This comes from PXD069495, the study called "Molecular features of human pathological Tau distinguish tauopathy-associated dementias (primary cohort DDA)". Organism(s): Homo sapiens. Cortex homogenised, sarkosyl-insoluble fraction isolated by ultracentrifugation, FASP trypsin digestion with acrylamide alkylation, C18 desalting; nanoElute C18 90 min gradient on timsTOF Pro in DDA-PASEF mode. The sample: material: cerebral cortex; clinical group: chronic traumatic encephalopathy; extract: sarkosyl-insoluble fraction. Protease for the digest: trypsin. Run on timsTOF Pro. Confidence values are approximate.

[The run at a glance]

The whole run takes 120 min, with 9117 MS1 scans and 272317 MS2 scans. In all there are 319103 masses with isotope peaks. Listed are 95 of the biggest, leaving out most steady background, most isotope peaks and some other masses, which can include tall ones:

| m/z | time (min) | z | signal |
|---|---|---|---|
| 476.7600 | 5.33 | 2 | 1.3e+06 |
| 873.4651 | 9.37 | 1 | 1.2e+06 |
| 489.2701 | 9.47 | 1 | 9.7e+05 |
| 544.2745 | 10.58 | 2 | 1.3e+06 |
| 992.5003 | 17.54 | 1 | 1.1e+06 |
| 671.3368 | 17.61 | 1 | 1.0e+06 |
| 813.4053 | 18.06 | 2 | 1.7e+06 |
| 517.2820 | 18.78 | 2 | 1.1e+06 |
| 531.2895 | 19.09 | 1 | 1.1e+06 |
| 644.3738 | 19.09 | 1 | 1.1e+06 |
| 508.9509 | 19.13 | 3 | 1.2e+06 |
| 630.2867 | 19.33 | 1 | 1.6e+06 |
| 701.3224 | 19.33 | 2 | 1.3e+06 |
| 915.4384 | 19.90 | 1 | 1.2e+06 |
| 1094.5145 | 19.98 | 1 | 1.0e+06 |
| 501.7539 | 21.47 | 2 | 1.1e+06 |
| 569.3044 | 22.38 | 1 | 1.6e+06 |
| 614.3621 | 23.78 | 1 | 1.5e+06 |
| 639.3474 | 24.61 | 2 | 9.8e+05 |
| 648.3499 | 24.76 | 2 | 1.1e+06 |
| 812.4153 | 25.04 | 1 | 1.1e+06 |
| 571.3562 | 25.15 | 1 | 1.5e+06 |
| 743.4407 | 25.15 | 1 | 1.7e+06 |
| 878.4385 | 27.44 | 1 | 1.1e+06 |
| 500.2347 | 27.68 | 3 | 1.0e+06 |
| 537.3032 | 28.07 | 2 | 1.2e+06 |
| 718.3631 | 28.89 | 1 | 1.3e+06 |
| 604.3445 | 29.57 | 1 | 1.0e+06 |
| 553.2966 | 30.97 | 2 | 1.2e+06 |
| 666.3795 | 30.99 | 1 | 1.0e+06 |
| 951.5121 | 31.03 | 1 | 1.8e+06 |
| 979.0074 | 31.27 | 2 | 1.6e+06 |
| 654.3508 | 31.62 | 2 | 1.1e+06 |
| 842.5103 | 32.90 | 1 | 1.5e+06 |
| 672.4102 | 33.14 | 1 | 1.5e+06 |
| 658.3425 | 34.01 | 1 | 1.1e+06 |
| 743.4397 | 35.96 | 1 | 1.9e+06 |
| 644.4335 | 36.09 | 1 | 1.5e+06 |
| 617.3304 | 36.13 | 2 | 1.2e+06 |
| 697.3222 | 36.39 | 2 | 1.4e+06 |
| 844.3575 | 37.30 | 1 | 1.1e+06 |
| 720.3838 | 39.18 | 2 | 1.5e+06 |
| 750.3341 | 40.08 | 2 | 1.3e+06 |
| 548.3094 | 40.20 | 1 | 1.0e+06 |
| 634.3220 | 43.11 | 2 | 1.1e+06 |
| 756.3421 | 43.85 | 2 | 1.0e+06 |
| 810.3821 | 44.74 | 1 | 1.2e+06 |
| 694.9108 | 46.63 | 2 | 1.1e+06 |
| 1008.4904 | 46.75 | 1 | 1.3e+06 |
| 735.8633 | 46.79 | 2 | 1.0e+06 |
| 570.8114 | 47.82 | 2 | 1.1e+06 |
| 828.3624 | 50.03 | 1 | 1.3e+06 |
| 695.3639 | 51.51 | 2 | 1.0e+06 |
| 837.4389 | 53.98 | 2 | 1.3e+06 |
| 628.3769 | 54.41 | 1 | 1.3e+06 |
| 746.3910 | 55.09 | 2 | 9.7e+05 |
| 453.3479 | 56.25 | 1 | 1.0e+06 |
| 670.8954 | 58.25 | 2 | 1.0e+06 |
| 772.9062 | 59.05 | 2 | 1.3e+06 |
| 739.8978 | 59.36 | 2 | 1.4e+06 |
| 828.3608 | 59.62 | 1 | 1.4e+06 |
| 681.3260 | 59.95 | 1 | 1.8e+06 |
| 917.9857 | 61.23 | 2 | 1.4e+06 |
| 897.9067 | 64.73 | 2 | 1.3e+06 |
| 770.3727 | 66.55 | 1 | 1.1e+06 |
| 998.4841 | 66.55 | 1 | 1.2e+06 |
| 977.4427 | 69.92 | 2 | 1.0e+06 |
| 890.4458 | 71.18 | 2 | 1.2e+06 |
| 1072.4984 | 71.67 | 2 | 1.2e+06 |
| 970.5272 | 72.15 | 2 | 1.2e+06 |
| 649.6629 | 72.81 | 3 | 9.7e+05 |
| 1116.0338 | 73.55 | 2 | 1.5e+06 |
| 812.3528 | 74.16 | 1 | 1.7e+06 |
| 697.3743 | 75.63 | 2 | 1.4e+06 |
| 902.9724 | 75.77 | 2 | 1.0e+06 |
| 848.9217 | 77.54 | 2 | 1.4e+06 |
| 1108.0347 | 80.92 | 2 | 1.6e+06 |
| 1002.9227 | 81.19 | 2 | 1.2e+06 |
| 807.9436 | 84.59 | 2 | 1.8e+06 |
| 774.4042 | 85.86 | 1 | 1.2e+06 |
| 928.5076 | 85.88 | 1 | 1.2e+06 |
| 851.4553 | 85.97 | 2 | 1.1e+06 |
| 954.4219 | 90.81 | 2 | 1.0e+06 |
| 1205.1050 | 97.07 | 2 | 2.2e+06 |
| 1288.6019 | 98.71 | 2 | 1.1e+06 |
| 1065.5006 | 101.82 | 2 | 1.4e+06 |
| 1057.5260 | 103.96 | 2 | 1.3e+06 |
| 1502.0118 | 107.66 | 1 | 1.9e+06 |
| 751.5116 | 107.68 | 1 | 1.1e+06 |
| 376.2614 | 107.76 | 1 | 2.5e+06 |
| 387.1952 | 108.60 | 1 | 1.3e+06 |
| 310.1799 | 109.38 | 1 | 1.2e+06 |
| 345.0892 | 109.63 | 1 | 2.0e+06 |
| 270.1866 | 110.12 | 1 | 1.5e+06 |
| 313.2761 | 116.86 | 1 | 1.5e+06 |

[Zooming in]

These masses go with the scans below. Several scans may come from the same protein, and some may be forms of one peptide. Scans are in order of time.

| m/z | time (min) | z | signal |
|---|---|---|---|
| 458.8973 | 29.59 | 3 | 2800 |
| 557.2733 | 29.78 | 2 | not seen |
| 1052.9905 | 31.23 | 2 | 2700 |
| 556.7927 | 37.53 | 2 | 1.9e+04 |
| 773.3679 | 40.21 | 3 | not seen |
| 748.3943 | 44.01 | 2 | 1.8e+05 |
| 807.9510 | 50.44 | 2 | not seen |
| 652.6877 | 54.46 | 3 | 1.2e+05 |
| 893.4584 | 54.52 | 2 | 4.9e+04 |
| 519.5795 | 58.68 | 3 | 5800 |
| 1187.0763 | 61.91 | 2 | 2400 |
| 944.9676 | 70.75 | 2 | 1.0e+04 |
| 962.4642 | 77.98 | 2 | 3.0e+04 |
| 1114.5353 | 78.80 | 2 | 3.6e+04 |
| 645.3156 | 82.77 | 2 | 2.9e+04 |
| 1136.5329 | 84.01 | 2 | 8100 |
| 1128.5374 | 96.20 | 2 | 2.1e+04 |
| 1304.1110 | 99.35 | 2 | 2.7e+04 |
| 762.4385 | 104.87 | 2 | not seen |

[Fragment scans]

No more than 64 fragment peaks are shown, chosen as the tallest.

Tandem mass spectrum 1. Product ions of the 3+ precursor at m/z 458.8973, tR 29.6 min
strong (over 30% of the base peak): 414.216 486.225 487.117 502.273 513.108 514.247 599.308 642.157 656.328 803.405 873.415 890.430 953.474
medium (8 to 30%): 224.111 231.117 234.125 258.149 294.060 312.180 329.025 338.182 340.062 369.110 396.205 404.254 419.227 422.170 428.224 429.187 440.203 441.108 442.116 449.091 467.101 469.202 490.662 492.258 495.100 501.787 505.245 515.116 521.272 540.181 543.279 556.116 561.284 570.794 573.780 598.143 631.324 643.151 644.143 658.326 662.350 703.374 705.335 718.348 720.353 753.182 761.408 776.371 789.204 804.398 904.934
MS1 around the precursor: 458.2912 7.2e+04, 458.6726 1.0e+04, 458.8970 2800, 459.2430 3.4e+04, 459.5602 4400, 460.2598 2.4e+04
Top candidate: AYIHSFGIC[+71.0371]HR
Chance of being right: 99%
Explained peaks:
234.13 → b4-H2O^2+
312.18 → y2
338.18 → internal IHS
414.22 → internal YIH
429.19 → internal HSFG
469.20 → y3-NH3
486.23 → y3
505.25 → y8-H2O^2+
514.25 → y8^2+
570.79 → y9^2+
599.31 → y4
656.33 → y5
776.37 → b7
803.41 → y6
873.42 → y7-NH3
890.43 → y7

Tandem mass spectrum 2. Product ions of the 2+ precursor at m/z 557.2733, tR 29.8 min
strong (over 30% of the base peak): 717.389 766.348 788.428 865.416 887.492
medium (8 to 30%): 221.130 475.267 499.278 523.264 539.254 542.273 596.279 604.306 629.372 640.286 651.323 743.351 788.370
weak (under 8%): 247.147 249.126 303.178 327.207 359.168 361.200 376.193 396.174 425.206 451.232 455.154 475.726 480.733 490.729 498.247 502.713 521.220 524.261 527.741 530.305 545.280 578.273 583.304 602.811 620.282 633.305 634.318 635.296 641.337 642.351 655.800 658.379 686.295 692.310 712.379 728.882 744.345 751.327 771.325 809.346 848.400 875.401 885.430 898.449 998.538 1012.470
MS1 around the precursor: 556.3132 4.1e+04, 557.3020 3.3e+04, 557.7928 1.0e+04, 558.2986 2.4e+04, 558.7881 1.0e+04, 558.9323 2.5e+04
Top candidate: TFVDQYGQR
Chance of being right: 95%
Explained peaks:
221.13 → a2
249.13 → b2
303.18 → y2
523.26 → y4
651.32 → y5
766.35 → y6
848.40 → y7-NH3
865.42 → y7
1012.47 → y8

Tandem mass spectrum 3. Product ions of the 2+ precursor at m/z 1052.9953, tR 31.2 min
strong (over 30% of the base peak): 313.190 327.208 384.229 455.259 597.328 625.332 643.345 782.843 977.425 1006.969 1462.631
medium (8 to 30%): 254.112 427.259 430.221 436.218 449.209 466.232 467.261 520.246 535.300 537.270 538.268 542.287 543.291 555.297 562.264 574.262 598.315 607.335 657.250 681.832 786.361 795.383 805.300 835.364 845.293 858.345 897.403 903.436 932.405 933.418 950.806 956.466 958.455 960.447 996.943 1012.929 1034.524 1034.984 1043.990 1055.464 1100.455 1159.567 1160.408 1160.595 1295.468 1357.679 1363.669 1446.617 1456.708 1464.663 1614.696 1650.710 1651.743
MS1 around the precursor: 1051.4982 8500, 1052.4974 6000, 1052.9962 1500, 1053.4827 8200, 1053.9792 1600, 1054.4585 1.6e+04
Top candidate: IQAAASTPTN[+0.9840]ATAASDANTGDR
Chance of being right: 95%
Explained peaks:
313.19 → b3
384.23 → b4
455.26 → b5
542.29 → b6
562.26 → y5
625.33 → b7-H2O
643.35 → b7
835.36 → y8
932.41 → y20^2+
956.47 → b10
977.43 → y10
1043.99 → p-H2O^2+
1357.68 → b15
1462.63 → y15
1650.71 → y17

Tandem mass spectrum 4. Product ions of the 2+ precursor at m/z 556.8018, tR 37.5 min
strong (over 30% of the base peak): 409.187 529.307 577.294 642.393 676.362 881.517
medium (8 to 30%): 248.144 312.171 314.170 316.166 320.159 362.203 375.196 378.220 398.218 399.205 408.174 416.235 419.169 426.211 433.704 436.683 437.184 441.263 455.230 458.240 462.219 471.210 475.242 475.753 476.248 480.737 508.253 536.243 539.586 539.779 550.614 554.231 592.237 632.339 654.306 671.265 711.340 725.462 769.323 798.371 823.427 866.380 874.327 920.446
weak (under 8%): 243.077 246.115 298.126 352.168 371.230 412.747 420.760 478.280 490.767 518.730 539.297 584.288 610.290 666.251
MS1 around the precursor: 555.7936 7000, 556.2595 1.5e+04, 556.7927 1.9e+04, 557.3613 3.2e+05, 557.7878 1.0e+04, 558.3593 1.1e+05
Top candidate: GC[+71.0371]GT[-18.0106]VLLSGPR
Chance of being right: 85%
Explained peaks:
312.17 → y3-NH3
371.23 → y7^2+
398.22 → y4-H2O
399.21 → y4-NH3
412.75 → y8^2+
441.26 → y9^2+
471.21 → b5
529.31 → y5
584.29 → b6
642.39 → y6
823.43 → b9-H2O
881.52 → y9

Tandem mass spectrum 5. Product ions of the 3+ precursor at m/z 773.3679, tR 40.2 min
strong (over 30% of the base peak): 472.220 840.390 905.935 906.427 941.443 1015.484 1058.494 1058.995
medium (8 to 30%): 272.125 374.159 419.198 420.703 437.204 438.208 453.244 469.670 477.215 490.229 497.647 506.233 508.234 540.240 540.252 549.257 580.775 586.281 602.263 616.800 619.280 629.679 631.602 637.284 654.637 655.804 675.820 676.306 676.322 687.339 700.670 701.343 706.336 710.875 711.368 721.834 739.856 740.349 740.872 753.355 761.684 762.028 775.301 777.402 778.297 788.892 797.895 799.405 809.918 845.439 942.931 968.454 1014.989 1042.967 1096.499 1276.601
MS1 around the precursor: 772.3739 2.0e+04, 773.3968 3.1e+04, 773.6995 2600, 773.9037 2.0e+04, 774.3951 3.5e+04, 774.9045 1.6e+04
Top candidate: TTSFAESC[+71.0371]KPVQQPSAFGSM[+15.9949]K
Chance of being right: 99%
Explained peaks:
272.13 → b3-H2O
419.20 → b4-H2O
420.70 → y8^2+
437.20 → b4
438.21 → y4
453.24 → internal PVQQ
490.23 → b5-H2O
508.23 → b5
540.24 → y10-NH3^2+
619.28 → b6-H2O
637.28 → b6
675.82 → b12^2+
676.32 → b12^2+ isotope
710.88 → y13^2+
739.86 → b13^2+
788.89 → y14-H2O^2+
797.90 → y14^2+
840.39 → y8
905.94 → y16^2+
941.44 → y17^2+
968.45 → y9
1014.99 → y18^2+
1015.48 → y18^2+ isotope
1058.49 → y19^2+
1059.00 → y19^2+ isotope
1096.50 → y10

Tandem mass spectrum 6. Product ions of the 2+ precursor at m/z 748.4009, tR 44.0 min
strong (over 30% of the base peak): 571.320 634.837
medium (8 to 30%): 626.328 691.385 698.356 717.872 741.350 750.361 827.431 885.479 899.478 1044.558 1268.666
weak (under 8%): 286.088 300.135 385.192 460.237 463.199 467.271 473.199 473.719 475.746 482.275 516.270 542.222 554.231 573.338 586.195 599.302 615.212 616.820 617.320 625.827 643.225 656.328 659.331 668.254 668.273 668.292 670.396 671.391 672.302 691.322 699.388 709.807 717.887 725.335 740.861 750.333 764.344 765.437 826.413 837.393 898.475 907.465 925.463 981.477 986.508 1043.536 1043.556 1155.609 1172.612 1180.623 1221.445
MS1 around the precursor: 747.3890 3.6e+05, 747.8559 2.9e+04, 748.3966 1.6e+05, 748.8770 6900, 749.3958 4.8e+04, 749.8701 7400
Top candidate: NLPQGTSQVPADLR
Chance of being right: 99%
Explained peaks:
571.32 → y5
625.83 → y12-H2O^2+
626.33 → y12-NH3^2+
634.84 → y12^2+
670.40 → y6
691.39 → y13^2+
698.36 → b7
826.41 → b8
885.48 → y8
907.47 → b9-H2O
925.46 → b9
986.51 → y9
1043.56 → y10
1268.67 → y12

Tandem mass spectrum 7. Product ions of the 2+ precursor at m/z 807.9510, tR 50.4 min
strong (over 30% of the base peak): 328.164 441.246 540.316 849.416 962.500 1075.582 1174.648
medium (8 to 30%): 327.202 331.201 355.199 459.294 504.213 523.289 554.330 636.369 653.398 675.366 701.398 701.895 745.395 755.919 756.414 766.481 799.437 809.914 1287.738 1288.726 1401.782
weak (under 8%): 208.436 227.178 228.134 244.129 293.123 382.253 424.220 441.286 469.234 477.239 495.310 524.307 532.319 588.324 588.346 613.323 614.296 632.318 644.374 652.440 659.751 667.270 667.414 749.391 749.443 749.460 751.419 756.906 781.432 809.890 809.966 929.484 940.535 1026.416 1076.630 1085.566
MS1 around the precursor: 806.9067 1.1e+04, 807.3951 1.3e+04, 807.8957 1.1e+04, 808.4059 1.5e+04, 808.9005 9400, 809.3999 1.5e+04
Top candidate: NVNLVLLC[+71.0371]SEKPSK
Chance of being right: 99%
Explained peaks:
227.18 → internal LL
228.13 → internal NL
327.20 → internal VNL
328.16 → b3
331.20 → y3
355.20 → internal EKP
424.22 → b4-NH3
441.25 → b4
441.29 → y4-H2O
459.29 → y4
504.21 → internal LC[+71.0371]SE
523.29 → b5-NH3
540.32 → b5
588.35 → y5
636.37 → b6-NH3
644.37 → y11^2+
653.40 → b6
675.37 → y6
701.40 → y12^2+
701.90 → y12^2+ isotope
749.46 → b7-NH3
766.48 → b7
799.44 → p-NH3^2+
849.42 → y7
940.54 → b8
962.50 → y8
1075.58 → y9
1174.65 → y10
1287.74 → y11
1401.78 → y12

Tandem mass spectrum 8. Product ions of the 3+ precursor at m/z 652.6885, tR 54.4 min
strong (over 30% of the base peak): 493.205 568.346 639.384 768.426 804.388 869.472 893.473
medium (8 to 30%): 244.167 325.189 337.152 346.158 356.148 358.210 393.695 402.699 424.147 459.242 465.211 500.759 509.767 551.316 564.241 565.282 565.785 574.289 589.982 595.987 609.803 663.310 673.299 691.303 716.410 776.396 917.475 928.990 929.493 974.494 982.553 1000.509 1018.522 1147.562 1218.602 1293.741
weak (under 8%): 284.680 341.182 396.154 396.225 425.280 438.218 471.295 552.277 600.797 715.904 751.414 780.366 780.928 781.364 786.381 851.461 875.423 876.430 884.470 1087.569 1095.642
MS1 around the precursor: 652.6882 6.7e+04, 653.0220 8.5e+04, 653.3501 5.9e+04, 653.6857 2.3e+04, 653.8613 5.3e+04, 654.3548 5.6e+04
Top candidate: VAPEEHPTLLTEAPLNPK
Chance of being right: 99%
Explained peaks:
244.17 → y2
284.68 → y5^2+
325.19 → internal PLN
341.18 → y3-NH3
356.15 → internal PEE
358.21 → y3
396.15 → internal EEH
396.23 → internal APLN
465.21 → internal EHPT
471.30 → y4
493.21 → internal PEEH
551.32 → y5-NH3
568.35 → y5
595.99 → y16^3+
639.38 → y6
663.31 → b6
691.30 → internal PEEHPT
715.90 → y13^2+
716.41 → y13^2+ isotope
768.43 → y7
851.46 → y8-H2O
869.47 → y8
884.47 → y16-H2O^2+
893.47 → y16^2+
928.99 → y17^2+
929.49 → y17^2+ isotope
974.49 → b9
982.55 → y9
1087.57 → b10
1095.64 → y10
1293.74 → y12

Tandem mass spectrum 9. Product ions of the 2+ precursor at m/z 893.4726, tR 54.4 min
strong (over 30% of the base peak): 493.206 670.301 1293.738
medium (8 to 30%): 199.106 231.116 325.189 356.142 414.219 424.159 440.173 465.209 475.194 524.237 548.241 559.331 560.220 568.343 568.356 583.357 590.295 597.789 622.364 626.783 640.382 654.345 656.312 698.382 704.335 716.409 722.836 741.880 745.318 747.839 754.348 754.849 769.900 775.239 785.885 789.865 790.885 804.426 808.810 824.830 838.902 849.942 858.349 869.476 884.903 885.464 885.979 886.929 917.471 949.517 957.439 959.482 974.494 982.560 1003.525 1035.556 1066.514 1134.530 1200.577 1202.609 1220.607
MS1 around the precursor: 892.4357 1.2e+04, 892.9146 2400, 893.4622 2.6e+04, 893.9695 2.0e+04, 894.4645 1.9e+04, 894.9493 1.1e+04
Relative to scan 8, this peptide measures about 170.11 Da lighter. Shared peaks include that scan's y5, y8, y9 and y12. Moved by the same mass: scan 8's b6 to 493.21 (b4 here), b10 to 917.47 (b8 here).
Top candidate: PEEHPTLLTEAPLNPK
Chance of being right: 70%
Explained peaks:
199.11 → a2
356.14 → b3
465.21 → a4
475.19 → b4-H2O
493.21 → b4
568.34 → y5
622.36 → y6-NH3
869.48 → y8
917.47 → b8
982.56 → y9
1200.58 → b11-H2O
1293.74 → y12

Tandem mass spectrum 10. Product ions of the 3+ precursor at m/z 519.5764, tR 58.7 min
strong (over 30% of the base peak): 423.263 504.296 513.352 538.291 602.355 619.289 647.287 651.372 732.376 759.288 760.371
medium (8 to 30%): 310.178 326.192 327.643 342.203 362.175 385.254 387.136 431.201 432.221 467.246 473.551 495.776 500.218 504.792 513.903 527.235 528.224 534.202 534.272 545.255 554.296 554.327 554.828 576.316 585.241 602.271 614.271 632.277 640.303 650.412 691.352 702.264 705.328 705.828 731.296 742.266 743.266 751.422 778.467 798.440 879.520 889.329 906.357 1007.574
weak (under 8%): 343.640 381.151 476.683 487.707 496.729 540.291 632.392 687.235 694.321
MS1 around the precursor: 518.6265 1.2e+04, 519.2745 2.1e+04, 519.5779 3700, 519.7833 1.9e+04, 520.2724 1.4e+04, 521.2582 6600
Top candidate: FDHQC[+71.0371]GFLDIYK
Chance of being right: 99%
Explained peaks:
310.18 → y2
326.19 → y5^2+
342.20 → internal LDI
381.15 → internal DHQ
423.26 → y3
513.90 → p-NH3^3+
528.22 → b4
538.29 → y4
651.37 → y5
702.26 → b5
705.33 → y11^2+
705.83 → y11^2+ isotope
731.30 → a6
742.27 → b6-NH3
759.29 → b6
798.44 → y6
889.33 → b7-NH3
906.36 → b7

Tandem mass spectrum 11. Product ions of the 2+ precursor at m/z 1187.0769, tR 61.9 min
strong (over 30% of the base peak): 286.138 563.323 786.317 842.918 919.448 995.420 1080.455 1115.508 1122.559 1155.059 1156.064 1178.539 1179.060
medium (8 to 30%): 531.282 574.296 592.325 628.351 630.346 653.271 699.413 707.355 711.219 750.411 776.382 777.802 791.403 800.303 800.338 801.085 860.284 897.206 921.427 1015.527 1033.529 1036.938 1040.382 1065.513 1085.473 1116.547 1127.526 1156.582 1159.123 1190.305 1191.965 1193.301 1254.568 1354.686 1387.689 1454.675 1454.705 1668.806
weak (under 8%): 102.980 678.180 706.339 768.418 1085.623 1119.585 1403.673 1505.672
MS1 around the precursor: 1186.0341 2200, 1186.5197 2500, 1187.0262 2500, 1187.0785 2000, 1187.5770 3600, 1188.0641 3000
Top candidate: KDLYAN[+0.9840]NVLSGGTTM[+15.9949]YPGIADR
Chance of being right: 60%
Explained peaks:
531.28 → y5
574.30 → b5-NH3
628.35 → y6
706.34 → b6
791.40 → y7
919.45 → b8
921.43 → y8-NH3
1015.53 → b9-NH3
1065.51 → y20^2+
1119.59 → b10
1178.54 → p-NH3^2+
1254.57 → y12
1454.71 → y14

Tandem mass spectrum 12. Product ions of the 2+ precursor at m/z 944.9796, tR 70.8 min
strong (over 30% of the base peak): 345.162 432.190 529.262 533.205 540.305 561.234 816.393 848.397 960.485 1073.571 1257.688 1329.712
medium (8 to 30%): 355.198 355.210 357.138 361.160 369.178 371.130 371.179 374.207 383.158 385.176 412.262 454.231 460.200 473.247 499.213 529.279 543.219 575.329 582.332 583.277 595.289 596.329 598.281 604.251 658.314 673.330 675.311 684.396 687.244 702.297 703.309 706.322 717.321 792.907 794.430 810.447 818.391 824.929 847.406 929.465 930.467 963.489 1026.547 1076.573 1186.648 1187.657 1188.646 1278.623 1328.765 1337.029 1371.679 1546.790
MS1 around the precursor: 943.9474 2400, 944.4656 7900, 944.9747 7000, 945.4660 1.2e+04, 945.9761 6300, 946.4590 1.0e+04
Top candidate: C[+71.0371]AVSEAAIILNSC[+71.0371]VEPK
Chance of being right: 99%
Explained peaks:
345.16 → b3
355.20 → y3-H2O
432.19 → b4
543.22 → b5-H2O
561.23 → b5
675.31 → a7
703.31 → b7
816.39 → b8
847.41 → y7
929.47 → b9
930.47 → b9 isotope
960.49 → y8
1073.57 → y9
1186.65 → y10
1187.66 → y10 isotope
1257.69 → y11

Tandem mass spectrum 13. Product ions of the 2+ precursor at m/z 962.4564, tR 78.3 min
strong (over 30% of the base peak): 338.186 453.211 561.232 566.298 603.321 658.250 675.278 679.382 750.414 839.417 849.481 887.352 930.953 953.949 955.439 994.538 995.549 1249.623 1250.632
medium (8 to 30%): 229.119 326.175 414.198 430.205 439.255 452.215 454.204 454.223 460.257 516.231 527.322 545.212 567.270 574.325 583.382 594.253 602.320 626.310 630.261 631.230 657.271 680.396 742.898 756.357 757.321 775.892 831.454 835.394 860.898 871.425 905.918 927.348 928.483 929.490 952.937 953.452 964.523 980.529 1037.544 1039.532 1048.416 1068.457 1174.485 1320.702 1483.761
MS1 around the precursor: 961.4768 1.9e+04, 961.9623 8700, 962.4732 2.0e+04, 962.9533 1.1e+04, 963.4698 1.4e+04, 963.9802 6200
Top candidate: IGENM[+15.9949]NPDGMVALLDYR
Chance of being right: 99%
Explained peaks:
229.12 → internal LD
338.19 → y2
414.20 → b4
453.21 → y3
561.23 → b5
566.30 → y4
657.27 → b6-H2O
658.25 → b6-NH3
675.28 → b6
679.38 → y5
750.41 → y6
849.48 → y7
887.35 → b8
905.92 → y16^2+
927.35 → b9-NH3
953.45 → p-H2O^2+
953.95 → p-NH3^2+
980.53 → y8
1037.54 → y9
1174.49 → b11
1249.62 → y11
1250.63 → y11 isotope

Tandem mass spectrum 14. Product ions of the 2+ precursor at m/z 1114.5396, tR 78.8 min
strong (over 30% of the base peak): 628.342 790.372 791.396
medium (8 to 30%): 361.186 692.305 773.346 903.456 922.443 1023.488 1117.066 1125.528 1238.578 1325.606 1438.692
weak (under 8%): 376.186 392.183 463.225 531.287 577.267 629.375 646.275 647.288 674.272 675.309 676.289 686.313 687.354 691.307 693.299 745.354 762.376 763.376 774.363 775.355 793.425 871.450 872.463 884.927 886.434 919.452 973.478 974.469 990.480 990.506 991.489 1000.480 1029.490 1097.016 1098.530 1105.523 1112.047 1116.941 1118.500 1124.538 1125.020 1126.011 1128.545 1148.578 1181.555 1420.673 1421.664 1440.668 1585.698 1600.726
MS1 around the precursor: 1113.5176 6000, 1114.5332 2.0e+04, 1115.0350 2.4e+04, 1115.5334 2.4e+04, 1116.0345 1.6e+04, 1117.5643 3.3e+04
Top candidate: DLYANNVLSGGTTMYPGIADR
Chance of being right: 99%
Explained peaks:
361.19 → y3
392.18 → b3
463.23 → b4
531.29 → y5
577.27 → b5
628.34 → y6
674.27 → b6-NH3
691.31 → b6
762.38 → a7
773.35 → b7-NH3
774.36 → y7-NH3
790.37 → b7
791.40 → y7
886.43 → b8-NH3
903.46 → b8
922.44 → y8
973.48 → b9-NH3
990.48 → b9
991.49 → y19-H2O^2+
1000.48 → y19^2+
1023.49 → y9
1029.49 → b10-H2O
1105.52 → p-H2O^2+
1124.54 → y10
1181.56 → y11
1238.58 → y12
1325.61 → y13
1420.67 → y14-H2O
1421.66 → y14-NH3
1438.69 → y14
1600.73 → b15

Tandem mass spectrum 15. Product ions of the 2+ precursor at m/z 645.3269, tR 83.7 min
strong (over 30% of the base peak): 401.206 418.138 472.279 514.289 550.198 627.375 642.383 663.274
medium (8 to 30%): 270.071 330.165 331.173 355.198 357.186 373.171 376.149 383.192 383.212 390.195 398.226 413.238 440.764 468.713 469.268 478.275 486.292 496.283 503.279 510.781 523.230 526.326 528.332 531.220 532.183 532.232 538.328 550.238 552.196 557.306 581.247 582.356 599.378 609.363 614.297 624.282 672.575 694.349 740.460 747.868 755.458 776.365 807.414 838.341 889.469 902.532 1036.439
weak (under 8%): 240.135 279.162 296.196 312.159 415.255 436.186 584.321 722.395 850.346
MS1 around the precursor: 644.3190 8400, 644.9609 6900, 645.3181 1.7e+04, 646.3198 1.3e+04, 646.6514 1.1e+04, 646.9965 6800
Top candidate: TDLALILC[+71.0371]AGDN
Chance of being right: 99%
Explained peaks:
312.16 → b3-H2O
330.17 → b3
376.15 → y4
383.19 → b4-H2O
401.21 → b4
418.14 → internal C[+71.0371]AGD
486.29 → a5
496.28 → b5-H2O
514.29 → b5
532.18 → y5-H2O
550.20 → y5
599.38 → a6
609.36 → b6-H2O
627.38 → b6
663.27 → y6
740.46 → b7
776.37 → y7

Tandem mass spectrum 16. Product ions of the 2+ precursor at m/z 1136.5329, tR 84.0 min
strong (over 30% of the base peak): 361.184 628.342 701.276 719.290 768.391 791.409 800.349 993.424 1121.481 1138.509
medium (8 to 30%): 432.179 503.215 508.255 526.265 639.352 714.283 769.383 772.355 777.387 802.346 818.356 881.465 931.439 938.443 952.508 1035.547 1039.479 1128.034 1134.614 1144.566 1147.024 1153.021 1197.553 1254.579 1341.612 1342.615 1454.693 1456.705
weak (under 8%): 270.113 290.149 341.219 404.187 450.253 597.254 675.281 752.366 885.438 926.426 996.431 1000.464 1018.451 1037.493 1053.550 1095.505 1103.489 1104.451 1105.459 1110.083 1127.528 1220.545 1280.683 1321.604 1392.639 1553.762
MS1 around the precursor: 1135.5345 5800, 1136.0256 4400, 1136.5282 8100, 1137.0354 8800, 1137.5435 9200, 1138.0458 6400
Against scan 14, the neutral mass is about 43.99 Da heavier. Shared peaks include that scan's y3, y6 and y7.
Top candidate: [+27.9949]-DLYANNVLSGGTTM[+15.9949]YPGIADR
Chance of being right: 75%
Explained peaks:
290.15 → y2
361.18 → y3
628.34 → y6
701.28 → b6-H2O
719.29 → b6
768.39 → y15-H2O^2+
777.39 → y15^2+
791.41 → y7
800.35 → b7-H2O
818.36 → b7
931.44 → b8
938.44 → y8
1000.46 → b9-H2O
1039.48 → y9
1127.53 → p-H2O^2+
1128.03 → p-NH3^2+
1197.55 → y11
1254.58 → y12
1341.61 → y13
1342.62 → y13 isotope
1454.69 → y14
1553.76 → y15

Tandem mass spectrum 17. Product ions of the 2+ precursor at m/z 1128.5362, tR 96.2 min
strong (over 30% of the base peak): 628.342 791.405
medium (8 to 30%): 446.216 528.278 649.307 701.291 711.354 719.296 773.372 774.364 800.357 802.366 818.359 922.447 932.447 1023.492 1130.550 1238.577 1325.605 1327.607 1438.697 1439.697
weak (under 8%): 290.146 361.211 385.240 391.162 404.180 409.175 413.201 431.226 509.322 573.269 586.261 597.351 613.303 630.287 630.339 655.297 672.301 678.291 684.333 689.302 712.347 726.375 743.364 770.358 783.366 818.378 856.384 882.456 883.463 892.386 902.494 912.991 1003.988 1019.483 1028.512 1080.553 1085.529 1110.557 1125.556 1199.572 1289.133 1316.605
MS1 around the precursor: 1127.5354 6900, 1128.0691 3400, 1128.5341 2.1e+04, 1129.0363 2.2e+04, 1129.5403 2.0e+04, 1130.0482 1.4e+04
Top candidate: [+27.9949]-DLYANNVLSGGTTMYPGIADR
Chance of being right: 30%
Explained peaks:
290.15 → y2
391.16 → internal GTTM
431.23 → internal YPGI
628.34 → y6
701.29 → b6-H2O
719.30 → b6
774.36 → y7-NH3
791.41 → y7
800.36 → b7-H2O
818.36 → b7
922.45 → y8
1023.49 → y9
1238.58 → y12
1316.61 → b13-H2O
1325.61 → y13
1438.70 → y14
1439.70 → y14 isotope

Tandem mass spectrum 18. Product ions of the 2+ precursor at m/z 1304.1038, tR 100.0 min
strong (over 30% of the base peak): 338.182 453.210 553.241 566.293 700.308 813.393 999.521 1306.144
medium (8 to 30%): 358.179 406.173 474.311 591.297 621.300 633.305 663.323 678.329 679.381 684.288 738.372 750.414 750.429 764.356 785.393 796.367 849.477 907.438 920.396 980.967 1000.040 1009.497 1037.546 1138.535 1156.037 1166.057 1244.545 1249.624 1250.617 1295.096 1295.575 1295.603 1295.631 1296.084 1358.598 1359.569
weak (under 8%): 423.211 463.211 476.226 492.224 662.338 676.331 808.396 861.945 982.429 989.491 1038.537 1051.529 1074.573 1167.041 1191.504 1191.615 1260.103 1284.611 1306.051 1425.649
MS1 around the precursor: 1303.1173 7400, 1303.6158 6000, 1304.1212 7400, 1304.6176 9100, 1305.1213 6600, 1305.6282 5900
Against scan 13, this peptide measures about 683.29 Da heavier. The peaks in common include scan 13's y2, y3, y4, y5, y6, y7, y9 and y11. Shifted by that mass: scan 13's b5 to 1244.55 (b10 here).
Top candidate: NYQFFIGENMNPDGMVALLDYR
Chance of being right: 99%
Explained peaks:
338.18 → y2
406.17 → b3
453.21 → y3
553.24 → b4
566.29 → y4
679.38 → y5
700.31 → b5
750.41 → y6
796.37 → b6-NH3
813.39 → b6
849.48 → y7
982.43 → b8-NH3
1037.55 → y9
1244.55 → b10
1249.62 → y11
1250.62 → y11 isotope
1295.10 → p-H2O^2+
1295.60 → p-NH3^2+

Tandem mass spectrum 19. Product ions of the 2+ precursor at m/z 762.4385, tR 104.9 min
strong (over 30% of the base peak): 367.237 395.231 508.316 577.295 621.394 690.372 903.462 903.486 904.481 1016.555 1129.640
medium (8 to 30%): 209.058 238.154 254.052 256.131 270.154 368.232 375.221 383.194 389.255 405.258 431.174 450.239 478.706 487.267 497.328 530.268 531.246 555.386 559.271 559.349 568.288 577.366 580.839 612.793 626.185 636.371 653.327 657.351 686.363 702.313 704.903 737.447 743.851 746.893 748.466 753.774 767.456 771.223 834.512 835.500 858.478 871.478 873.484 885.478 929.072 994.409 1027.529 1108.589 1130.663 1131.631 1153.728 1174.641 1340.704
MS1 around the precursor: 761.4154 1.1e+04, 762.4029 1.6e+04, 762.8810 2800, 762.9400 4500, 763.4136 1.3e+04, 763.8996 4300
Top candidate: [-17.0265]-QLAVLLNVLDSDIK
Chance of being right: 90%
Explained peaks:
367.24 → a4
375.22 → y3
395.23 → b4
508.32 → b5
559.27 → y5-H2O
621.39 → b6
690.37 → y6
834.51 → b8
885.48 → y8-H2O
903.49 → y8
1016.56 → y9
1129.64 → y10
1131.63 → b11-H2O

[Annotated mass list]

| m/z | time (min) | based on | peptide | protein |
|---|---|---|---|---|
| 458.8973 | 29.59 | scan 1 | AYIHSFGIC[+71.0371]HR | GSK3B |
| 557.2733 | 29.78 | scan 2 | TFVDQYGQR | CALB1 |
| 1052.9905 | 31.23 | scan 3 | IQAAASTPTN[+0.9840]ATAASDANTGDR | GSK3B |
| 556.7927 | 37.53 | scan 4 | GC[+71.0371]GT[-18.0106]VLLSGPR | RPL18 |
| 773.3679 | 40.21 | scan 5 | TTSFAESC[+71.0371]KPVQQPSAFGSM[+15.9949]K | GSK3B |
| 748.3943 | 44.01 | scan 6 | NLPQGTSQVPADLR | GUCY1A2 |
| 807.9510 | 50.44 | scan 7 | NVNLVLLC[+71.0371]SEKPSK | ZFR |
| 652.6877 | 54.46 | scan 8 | VAPEEHPTLLTEAPLNPK | ACTC1 (or a close relative) |
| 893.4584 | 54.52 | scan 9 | PEEHPTLLTEAPLNPK (uncertain) | ACTC1 (or a close relative), if the peptide is right |
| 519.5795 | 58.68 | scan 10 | FDHQC[+71.0371]GFLDIYK | GUCY1A2 |
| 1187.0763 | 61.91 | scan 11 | KDLYAN[+0.9840]NVLSGGTTM[+15.9949]YPGIADR (uncertain) | ACTC1 (or a close relative), if the peptide is right |
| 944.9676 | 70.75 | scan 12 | C[+71.0371]AVSEAAIILNSC[+71.0371]VEPK | ZFR |
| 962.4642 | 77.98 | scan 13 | IGENM[+15.9949]NPDGMVALLDYR | TPT1 |
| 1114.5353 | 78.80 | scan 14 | DLYANNVLSGGTTMYPGIADR | ACTC1 (or a close relative) |
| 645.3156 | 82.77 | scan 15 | TDLALILC[+71.0371]AGDN | CALB1 |
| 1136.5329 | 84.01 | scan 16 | [+27.9949]-DLYANNVLSGGTTM[+15.9949]YPGIADR (uncertain) | ACTC1 (or a close relative), if the peptide is right |
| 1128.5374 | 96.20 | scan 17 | [+27.9949]-DLYANNVLSGGTTMYPGIADR (only a guess) | ACTC1 (or a close relative), if the peptide is right |
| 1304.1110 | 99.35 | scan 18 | NYQFFIGENMNPDGMVALLDYR | TPT1 |
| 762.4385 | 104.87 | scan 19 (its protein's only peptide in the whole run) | [-17.0265]-QLAVLLNVLDSDIK | KIAA0319 (rests on one peptide) |

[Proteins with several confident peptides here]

- Scans 1, 3 and 5: 3 peptides of Glycogen synthase kinase-3 beta (GSK3B, P49841). These scans cover residues 7-27, 170-180 and 384-405 of its 420 residues.
- Scans 2 and 15: 2 peptides of Calbindin (CALB1, P05937). These scans cover residues 60-68 and 250-261 of its 261 residues.
- Scans 6 and 10: 2 peptides of Guanylate cyclase soluble subunit alpha-2 (GUCY1A2, P33402). These scans cover residues 304-317 and 553-564 of its 732 residues.
- Scans 7 and 12: 2 peptides of Zinc finger RNA-binding protein (ZFR, Q96KR1). These scans cover residues 805-818 and 844-860 of its 1074 residues.
- Scans 8 and 14: 2 peptides of Actin, alpha cardiac muscle 1 (ACTC1, P68032). These scans cover residues 98-115 and 294-314 of its 377 residues. Each could also come from a close relative. Scans 9, 11, 16 and 17 may belong here too.
- Scans 13 and 18: 2 peptides of Translationally-controlled tumor protein (TPT1, P13693). These scans cover residues 131-152 of its 172 residues.